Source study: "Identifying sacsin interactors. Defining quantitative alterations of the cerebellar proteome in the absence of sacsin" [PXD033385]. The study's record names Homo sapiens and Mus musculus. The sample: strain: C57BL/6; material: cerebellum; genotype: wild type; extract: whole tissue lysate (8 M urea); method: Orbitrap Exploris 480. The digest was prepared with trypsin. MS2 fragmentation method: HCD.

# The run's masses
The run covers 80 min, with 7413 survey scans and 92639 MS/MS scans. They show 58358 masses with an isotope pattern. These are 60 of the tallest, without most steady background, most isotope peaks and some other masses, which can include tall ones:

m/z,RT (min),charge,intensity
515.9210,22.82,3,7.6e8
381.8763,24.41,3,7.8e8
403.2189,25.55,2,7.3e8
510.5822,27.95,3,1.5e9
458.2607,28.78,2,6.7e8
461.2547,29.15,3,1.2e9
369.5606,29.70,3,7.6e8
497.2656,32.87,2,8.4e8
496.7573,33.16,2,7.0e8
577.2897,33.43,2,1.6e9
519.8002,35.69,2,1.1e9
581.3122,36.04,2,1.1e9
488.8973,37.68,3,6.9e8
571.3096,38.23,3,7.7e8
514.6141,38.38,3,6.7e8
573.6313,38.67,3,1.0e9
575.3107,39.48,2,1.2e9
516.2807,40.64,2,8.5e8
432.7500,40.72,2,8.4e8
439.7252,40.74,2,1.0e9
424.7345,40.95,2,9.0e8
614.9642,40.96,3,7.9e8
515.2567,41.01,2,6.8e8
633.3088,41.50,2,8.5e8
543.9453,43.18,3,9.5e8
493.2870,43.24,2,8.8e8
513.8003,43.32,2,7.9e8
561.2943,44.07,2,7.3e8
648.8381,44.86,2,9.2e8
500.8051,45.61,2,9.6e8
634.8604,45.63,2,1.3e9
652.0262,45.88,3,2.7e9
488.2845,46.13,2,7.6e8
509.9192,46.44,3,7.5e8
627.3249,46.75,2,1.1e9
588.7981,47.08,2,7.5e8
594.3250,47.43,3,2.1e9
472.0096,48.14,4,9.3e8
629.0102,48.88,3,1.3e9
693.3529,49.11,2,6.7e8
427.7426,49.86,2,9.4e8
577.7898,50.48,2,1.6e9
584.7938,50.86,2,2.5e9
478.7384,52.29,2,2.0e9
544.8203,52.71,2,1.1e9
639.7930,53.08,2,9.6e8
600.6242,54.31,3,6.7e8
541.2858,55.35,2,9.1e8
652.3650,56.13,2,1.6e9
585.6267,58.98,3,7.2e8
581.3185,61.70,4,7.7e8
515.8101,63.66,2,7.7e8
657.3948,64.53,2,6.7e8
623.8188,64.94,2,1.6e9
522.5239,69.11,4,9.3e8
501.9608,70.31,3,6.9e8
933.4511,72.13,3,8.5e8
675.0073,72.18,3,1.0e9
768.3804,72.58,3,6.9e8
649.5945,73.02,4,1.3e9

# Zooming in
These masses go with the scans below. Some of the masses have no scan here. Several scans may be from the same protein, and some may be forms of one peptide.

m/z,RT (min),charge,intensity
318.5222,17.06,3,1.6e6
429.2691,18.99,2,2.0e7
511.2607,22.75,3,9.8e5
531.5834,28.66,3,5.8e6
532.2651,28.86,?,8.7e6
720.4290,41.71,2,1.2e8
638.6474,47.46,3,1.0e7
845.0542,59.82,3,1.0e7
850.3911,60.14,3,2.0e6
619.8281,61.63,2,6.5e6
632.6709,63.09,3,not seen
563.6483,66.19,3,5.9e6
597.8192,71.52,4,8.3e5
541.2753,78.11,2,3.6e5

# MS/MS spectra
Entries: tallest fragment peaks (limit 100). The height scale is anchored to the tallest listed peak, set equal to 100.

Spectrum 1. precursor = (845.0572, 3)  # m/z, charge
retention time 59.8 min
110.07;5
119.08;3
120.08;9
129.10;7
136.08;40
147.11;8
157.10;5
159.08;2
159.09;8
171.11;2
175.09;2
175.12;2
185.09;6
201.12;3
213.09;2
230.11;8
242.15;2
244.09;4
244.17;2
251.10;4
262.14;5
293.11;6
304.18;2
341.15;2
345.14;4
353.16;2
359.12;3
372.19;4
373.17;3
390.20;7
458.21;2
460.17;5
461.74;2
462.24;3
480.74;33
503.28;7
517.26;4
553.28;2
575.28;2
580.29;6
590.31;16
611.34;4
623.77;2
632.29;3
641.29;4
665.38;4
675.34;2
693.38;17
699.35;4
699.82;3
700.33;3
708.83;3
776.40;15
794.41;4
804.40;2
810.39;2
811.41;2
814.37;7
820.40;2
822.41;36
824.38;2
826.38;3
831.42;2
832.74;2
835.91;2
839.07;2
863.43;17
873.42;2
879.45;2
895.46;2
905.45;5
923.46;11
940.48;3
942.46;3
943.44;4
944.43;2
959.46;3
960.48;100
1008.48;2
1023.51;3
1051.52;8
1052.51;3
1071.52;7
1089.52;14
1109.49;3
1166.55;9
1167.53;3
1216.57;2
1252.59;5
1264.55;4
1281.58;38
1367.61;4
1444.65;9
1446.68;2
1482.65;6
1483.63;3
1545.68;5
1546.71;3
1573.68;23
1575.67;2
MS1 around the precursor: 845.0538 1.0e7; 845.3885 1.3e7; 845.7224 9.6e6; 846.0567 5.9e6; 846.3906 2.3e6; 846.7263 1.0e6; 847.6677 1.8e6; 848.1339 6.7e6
What it could be:
* FREFLETQDDYEPSWSLQDK (very high)
Protein: ADP-ribosylation factor GTPase-activating protein 1 (Arfgap1, Q9EPJ9)
Ions assigned:
120.08 Imm-F
129.10 y1-18
136.08 Imm-Y
147.11 y1
157.10 internal PS-28
159.09 Imm-W
185.09 internal PS
201.12 internal SL
230.11 internal TQ
242.15 internal LQ
244.09 internal QD
262.14 y2
293.11 internal YE
304.18 b2
345.14 internal TQD
359.12 internal QDD
372.19 y3-18
373.17 y3-17
390.20 y3
458.21 internal PSWS
460.17 internal TQDD
462.24 b7^2
480.74 y8^2
503.28 y4
517.26 b8-18^2
580.29 b4
590.31 y5
632.29 b10-18^2
641.29 b10^2
665.38 a5
693.38 b5
699.35 internal PSWSLQ
776.40 y6
804.40 b6-18
822.41 b6
863.43 y7
905.45 b7-18
923.46 b7
943.44 y8-17
960.48 y8
1051.52 b8
1071.52 y9-18
1089.52 y9
1166.55 b9
1252.59 y10
1264.55 b10-17
1281.58 b10
1367.61 y11
1444.65 b11
1482.65 y12
1573.68 b12

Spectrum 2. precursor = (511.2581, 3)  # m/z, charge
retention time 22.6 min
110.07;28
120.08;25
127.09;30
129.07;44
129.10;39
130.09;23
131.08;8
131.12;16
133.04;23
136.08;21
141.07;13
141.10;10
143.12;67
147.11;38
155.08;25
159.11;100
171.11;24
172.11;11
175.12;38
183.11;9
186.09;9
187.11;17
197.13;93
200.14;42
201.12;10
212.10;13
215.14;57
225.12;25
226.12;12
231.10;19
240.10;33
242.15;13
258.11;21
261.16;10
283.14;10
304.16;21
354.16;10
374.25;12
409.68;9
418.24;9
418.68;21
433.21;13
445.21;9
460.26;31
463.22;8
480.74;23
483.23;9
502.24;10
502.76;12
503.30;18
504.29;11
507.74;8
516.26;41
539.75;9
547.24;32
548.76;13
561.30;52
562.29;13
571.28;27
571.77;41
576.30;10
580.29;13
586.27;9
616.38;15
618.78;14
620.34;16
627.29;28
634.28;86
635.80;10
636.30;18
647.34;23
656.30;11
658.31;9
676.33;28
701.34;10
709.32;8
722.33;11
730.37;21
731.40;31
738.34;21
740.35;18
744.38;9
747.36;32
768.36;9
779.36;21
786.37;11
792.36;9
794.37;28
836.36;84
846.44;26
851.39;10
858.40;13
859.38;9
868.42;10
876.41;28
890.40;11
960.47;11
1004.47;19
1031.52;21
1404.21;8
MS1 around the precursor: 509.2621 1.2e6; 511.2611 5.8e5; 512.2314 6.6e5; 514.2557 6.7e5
What it could be:
* ELEQANDDLERAK isolated at M+1 (high)
Protein: Nuclear distribution protein nudE-like 1 (Ndel1, Q9ERR1) (or a close relative)
Ions assigned:
129.10 y1-18
130.09 y1-17
147.11 y1
200.14 y2-18
201.12 y2-17
215.14 a2
225.12 b2-18
354.16 b3-18
374.25 y3
480.74 y8^2
503.30 y4
507.74 y9-17^2
516.26 y9^2
571.28 y10-18^2
571.77 y10-17^2
580.29 y10^2
616.38 y5
635.80 y11-18^2
636.30 y11-17^2
701.34 y12^2
731.40 y6
846.44 y7
960.47 y8
1031.52 y9

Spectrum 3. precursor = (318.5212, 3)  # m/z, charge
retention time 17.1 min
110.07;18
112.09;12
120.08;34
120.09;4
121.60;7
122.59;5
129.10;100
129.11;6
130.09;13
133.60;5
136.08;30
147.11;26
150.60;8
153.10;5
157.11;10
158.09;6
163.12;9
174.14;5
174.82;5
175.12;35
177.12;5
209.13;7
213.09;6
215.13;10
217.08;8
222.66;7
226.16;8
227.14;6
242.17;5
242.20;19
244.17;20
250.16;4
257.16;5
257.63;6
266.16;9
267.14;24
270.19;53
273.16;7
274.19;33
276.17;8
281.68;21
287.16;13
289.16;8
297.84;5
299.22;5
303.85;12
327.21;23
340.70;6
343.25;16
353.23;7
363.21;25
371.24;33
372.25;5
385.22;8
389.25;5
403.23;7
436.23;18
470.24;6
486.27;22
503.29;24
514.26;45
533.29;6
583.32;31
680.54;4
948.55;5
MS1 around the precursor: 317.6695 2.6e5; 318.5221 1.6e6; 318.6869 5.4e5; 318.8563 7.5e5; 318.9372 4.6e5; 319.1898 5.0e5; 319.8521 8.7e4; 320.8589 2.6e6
What it could be:
* RLTPT[Dehydrated]EVR (high)
Protein: Proteasome subunit alpha type-2 (Psma2, P49722)
Ions assigned:
112.09 Imm-R-17
129.11 a1
157.11 y1-18
158.09 y1-17
175.12 y1
177.12 b3-18^2
242.20 a2
257.16 y2-17
270.19 b2
274.19 y2
276.17 b5^2
343.25 a3
353.23 b3-18
371.24 b3
385.22 y3-18
403.23 y3
486.27 y4
583.32 y5

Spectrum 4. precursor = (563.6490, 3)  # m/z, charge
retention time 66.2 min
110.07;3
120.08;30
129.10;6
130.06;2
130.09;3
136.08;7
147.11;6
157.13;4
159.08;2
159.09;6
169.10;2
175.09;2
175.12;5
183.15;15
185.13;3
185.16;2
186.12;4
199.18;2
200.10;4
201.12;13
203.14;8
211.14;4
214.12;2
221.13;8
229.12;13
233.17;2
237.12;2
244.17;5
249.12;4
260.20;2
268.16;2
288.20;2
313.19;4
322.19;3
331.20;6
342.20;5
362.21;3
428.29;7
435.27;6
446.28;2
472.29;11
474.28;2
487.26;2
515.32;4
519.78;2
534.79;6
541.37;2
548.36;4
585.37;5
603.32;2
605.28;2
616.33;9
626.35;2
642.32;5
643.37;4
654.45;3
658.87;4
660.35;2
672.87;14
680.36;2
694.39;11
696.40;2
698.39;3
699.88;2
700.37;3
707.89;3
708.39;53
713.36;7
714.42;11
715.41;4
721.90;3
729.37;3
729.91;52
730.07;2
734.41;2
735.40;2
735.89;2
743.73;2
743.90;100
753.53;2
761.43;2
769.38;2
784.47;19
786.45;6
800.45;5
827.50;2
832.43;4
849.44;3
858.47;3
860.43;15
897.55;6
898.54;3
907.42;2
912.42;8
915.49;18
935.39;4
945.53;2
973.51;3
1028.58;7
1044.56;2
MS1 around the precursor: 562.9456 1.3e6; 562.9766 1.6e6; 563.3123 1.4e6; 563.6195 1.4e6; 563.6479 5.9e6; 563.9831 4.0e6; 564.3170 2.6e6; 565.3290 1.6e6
What it could be:
* RLTPTEVRDYLAAIA (very high)
Protein: Proteasome subunit alpha type-2 (Psma2, P49722)
Ions assigned:
136.08 Imm-Y
185.13 y2-18
186.12 b3^2
203.14 y2
534.79 b9^2
616.33 b10^2
672.87 b11^2
698.39 b6
699.88 b12-17^2
700.37 b12-17^2 isotope
708.39 b12^2
743.90 b13^2
800.45 b14^2

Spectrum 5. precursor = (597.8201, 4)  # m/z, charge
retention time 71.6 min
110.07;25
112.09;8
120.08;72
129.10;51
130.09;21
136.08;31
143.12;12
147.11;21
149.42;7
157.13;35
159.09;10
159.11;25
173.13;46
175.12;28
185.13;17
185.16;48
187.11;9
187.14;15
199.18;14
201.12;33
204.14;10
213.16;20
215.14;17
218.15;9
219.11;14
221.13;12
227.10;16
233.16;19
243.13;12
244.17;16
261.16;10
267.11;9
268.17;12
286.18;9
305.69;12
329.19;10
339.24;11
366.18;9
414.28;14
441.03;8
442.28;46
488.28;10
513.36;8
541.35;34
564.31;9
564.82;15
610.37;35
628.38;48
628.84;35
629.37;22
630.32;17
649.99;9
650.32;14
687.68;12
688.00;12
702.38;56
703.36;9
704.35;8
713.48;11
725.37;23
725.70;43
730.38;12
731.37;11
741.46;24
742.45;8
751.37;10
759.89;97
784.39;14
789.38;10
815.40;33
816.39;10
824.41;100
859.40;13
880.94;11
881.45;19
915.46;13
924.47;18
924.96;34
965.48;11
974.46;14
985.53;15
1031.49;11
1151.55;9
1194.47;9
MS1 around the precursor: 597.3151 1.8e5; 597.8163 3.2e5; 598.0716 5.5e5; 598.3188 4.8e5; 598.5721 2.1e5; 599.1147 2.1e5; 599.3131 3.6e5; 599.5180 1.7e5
What it could be:
* RATIVSLEDFEQRLNQAIER (very high)
Protein: Nuclear distribution protein nudE-like 1 (Ndel1, Q9ERR1)
Ions assigned:
112.09 Imm-R-17
120.08 Imm-F
157.13 internal AI-28
159.11 internal VS-28
173.13 internal SL-28
175.12 y1
185.13 internal AI
185.16 internal IV-28
187.11 internal VS
187.14 internal TI-28
201.12 internal SL
213.16 internal IV
215.14 internal TI
243.13 internal LE
268.17 internal ATI-18
286.18 internal ATI
305.69 b6-18^2
329.19 b3
414.28 a4
442.28 b4
488.28 y4
541.35 b5
564.31 y9^2
610.37 b6-18
628.38 b6
628.84 y10^2
702.38 y11^2
730.38 y6
741.46 b7
751.37 y12-17^2
759.89 y12^2
815.40 y13-18^2
824.41 y13^2
880.94 y14^2
915.46 y15-18^2
924.47 y15^2
924.96 y15^2 isotope
965.48 y16-17^2
985.53 b9

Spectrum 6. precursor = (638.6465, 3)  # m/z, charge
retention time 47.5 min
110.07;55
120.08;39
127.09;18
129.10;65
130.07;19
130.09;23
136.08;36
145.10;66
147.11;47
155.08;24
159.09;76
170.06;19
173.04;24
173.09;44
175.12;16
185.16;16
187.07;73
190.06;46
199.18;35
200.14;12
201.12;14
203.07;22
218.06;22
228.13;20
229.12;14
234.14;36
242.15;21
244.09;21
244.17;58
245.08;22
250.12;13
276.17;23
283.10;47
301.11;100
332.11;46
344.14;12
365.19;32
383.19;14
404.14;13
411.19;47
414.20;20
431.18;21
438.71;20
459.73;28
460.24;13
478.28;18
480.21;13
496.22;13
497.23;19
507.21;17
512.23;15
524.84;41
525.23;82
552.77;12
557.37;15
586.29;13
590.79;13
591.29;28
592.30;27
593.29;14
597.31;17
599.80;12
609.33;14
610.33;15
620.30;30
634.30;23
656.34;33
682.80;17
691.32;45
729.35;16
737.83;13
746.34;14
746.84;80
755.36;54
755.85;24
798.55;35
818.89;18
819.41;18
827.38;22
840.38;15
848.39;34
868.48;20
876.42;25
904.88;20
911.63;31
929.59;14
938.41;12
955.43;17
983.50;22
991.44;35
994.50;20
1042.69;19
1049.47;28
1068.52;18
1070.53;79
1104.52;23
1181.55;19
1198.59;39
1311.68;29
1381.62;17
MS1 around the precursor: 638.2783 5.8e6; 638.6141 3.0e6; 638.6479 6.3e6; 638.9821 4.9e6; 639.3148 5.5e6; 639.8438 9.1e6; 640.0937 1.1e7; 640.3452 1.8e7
What it could be:
* ATSDEVLQSDLSAHCIPK (very high)
Protein: Protein phosphatase 1E (Ppm1e, Q80TL0)
Ions assigned:
110.07 Imm-H
129.10 y1-18
130.09 y1-17
145.10 a2
147.11 y1
155.08 b2-18
173.09 b2
244.17 y2
332.11 internal SDE
344.14 internal DEV
431.18 internal SDEV
590.79 y11-18^2
591.29 y11-17^2
597.31 y5
599.80 y11^2
656.34 y12^2
827.38 b8-17
868.48 y8
983.50 y9
1070.53 y10
1198.59 y11
1311.68 y12

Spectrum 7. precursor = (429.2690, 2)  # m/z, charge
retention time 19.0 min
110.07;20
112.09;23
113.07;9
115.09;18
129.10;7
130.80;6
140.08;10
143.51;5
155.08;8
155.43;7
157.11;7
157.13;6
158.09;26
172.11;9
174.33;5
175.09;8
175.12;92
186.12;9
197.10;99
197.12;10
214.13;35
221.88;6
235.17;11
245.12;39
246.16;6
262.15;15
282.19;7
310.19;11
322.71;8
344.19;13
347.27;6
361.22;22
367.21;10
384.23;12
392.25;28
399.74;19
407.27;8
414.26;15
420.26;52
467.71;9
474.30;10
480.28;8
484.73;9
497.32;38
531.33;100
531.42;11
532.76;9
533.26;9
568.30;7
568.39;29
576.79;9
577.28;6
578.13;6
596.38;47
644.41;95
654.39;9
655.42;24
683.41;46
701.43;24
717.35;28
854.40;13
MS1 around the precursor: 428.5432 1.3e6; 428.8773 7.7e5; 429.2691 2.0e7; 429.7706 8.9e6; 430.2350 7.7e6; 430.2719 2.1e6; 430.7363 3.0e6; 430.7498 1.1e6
What it could be:
* GRIGIVSR (very high)
Protein: Succinate--CoA ligase [ADP/GDP-forming] subunit alpha, mitochondrial (Suclg1, Q9WUM5)
Ions assigned:
112.09 Imm-R-17
157.11 y1-18
158.09 y1-17
175.12 y1
197.10 b2-17
214.13 b2
245.12 y2-17
262.15 y2
310.19 b3-17
322.71 y6^2
344.19 y3-17
361.22 y3
367.21 b4-17
384.23 b4
392.25 y7-17^2
420.26 p-18^2
474.30 y4
480.28 b5-17
497.32 b5
531.33 y5
596.38 b6
644.41 y6
655.42 a7
683.41 b7

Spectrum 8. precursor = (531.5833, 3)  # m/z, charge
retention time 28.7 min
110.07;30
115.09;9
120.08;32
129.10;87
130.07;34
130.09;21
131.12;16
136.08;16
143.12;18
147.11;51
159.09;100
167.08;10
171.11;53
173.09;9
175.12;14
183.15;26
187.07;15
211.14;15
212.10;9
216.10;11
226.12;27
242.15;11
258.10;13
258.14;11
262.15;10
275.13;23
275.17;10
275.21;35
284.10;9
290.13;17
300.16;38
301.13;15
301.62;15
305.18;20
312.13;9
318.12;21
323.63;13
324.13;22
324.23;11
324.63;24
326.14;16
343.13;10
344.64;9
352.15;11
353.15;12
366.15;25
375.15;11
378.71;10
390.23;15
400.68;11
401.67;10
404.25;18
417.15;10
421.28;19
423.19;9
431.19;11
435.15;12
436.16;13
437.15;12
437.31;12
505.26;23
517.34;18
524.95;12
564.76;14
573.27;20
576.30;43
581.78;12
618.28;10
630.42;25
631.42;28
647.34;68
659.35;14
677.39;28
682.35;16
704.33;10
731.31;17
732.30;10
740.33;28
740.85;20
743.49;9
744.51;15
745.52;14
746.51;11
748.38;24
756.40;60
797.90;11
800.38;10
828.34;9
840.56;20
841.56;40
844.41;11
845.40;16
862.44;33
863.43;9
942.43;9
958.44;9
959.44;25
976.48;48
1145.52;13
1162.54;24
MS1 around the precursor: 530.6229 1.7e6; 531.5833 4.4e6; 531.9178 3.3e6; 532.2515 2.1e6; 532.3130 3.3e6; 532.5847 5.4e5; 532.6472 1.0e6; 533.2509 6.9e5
What it could be: not identified

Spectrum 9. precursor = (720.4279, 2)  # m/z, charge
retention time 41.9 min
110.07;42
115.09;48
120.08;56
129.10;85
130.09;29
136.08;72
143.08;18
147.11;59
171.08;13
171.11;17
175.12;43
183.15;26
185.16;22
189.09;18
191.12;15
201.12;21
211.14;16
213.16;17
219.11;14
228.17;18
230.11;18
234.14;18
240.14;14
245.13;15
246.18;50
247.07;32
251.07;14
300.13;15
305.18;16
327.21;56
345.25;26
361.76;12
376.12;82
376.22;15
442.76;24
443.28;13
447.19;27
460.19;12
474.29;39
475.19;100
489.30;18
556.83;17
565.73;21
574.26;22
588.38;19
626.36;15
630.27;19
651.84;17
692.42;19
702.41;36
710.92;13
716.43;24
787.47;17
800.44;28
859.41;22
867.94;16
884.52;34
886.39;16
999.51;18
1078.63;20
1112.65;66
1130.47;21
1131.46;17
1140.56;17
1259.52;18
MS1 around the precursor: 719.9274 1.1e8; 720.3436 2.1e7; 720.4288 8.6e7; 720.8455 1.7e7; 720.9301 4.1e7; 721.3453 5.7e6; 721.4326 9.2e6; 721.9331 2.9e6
What it could be: none found

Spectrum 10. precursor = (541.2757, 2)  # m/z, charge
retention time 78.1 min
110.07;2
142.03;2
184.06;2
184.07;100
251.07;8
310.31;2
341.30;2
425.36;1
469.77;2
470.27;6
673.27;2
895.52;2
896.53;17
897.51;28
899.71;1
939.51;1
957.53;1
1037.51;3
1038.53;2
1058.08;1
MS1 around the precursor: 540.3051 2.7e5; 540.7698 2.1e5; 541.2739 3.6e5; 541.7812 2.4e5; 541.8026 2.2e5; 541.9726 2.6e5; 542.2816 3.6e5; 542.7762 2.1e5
What it could be: no peptide assigned

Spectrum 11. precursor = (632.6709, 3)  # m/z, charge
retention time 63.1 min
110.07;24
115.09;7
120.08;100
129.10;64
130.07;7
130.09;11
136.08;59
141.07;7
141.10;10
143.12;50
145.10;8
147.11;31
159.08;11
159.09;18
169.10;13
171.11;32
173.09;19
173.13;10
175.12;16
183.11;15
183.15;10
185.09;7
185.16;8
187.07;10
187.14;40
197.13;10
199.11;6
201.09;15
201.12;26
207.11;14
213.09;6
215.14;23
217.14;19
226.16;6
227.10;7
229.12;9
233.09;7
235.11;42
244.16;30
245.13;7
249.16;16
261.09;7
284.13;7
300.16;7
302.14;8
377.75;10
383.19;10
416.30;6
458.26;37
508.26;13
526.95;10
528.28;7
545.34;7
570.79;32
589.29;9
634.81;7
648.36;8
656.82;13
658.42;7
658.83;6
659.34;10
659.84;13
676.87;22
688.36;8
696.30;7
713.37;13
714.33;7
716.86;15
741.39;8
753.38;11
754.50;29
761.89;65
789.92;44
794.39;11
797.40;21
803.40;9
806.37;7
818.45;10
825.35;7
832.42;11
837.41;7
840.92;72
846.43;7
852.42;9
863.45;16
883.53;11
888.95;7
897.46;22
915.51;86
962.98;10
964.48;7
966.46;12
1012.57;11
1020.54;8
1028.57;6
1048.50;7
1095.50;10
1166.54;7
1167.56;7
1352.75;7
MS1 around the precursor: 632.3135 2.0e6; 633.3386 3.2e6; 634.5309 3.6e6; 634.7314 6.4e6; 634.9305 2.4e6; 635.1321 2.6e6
What it could be:
* AVFPEGPWEEPLQLRK (very high)
Protein: Arf-GAP with Rho-GAP domain, ANK repeat and PH domain-containing protein 1 (Arap1, Q4LDD4)
Ions assigned:
120.08 Imm-F
129.10 y1-18
130.09 y1-17
143.12 a2
147.11 y1
159.09 Imm-W
171.11 b2
284.13 internal PEG
377.75 y6^2
416.30 y3
526.95 y13^3
648.36 y10^2
676.87 y11^2
696.30 internal PEGPWE
741.39 y12^2
754.50 y6
789.92 y13^2
863.45 y14^2
883.53 y7
1012.57 y8
1352.75 y11

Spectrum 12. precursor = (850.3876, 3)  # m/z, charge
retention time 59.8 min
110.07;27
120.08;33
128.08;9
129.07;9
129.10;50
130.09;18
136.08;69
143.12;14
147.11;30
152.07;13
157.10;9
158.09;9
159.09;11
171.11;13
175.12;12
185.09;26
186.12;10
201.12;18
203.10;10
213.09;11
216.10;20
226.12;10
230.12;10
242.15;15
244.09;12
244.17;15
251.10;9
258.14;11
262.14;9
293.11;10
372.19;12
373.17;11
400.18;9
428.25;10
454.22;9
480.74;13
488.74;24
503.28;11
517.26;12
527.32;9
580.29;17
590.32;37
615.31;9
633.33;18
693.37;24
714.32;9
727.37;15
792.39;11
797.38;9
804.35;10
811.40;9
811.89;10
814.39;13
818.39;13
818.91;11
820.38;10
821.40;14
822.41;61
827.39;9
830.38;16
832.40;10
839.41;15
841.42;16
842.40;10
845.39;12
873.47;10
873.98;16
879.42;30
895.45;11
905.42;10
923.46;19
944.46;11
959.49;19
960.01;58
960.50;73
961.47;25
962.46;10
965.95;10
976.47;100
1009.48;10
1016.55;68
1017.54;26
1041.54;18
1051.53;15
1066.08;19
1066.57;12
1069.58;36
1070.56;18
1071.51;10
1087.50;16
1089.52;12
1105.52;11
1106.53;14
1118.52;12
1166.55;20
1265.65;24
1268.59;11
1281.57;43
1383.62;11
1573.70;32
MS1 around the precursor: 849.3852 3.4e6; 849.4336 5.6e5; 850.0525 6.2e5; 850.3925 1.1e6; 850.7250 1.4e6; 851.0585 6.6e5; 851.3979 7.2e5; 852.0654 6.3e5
Against scan 1, this peptide measures about 15.99 Da heavier. Recurring here: that scan's b8, b9, b10, b12, y1, y2, y4 and y5. Shifted by that mass, divided by the ion's charge: that scan's y6 to 792.39, y7 to 879.42, y8 to 976.47, y8^2 to 488.74, y9 to 1105.52.
What it could be:
* FREFLETQDDYEPSW[Oxidation]SLQDK (high)
Protein: ADP-ribosylation factor GTPase-activating protein 1 (Arfgap1, Q9EPJ9)
Ions assigned:
120.08 Imm-F
129.10 y1-18
130.09 y1-17
136.08 Imm-Y
147.11 y1
159.09 Imm-W
262.14 y2
372.19 y3-18
373.17 y3-17
488.74 y8^2
503.28 y4
517.26 b8-18^2
580.29 b4
590.32 y5
693.37 b5
792.39 y6
822.41 b6
879.42 y7
923.46 b7
976.47 y8
1051.53 b8
1087.50 y9-18
1105.52 y9
1106.53 y9 isotope
1166.55 b9
1268.59 y10
1281.57 b10
1383.62 y11
1573.70 b12

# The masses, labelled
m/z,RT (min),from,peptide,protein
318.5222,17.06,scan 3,RLTPT[Dehydrated]EVR,Psma2
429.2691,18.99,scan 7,GRIGIVSR,Suclg1
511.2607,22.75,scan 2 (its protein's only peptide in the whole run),ELEQANDDLERAK isolated at M+1,Ndel1 (or a close relative) (rests on one peptide)
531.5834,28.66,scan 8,unlabelled,-
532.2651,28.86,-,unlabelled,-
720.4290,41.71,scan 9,unlabelled,-
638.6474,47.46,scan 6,ATSDEVLQSDLSAHCIPK,Ppm1e
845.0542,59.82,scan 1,FREFLETQDDYEPSWSLQDK,Arfgap1
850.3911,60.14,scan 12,FREFLETQDDYEPSW[Oxidation]SLQDK,Arfgap1
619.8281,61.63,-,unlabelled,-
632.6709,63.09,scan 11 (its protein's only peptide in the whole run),AVFPEGPWEEPLQLRK,Arap1 (rests on one peptide)
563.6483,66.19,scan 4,RLTPTEVRDYLAAIA,Psma2
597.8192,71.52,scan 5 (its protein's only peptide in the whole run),RATIVSLEDFEQRLNQAIER,Ndel1 (rests on one peptide)
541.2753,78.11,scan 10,unlabelled,-

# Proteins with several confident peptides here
- Scans 2 and 5: 2 peptides of Nuclear distribution protein nudE-like 1 (Ndel1, Q9ERR1). These scans cover residues 117-149 of its 345 residues. 1 of the peptides could also come from a close relative.
- Scans 3 and 4: 2 peptides of Proteasome subunit alpha type-2 (Psma2, P49722). These scans cover residues 220-234 of its 234 residues.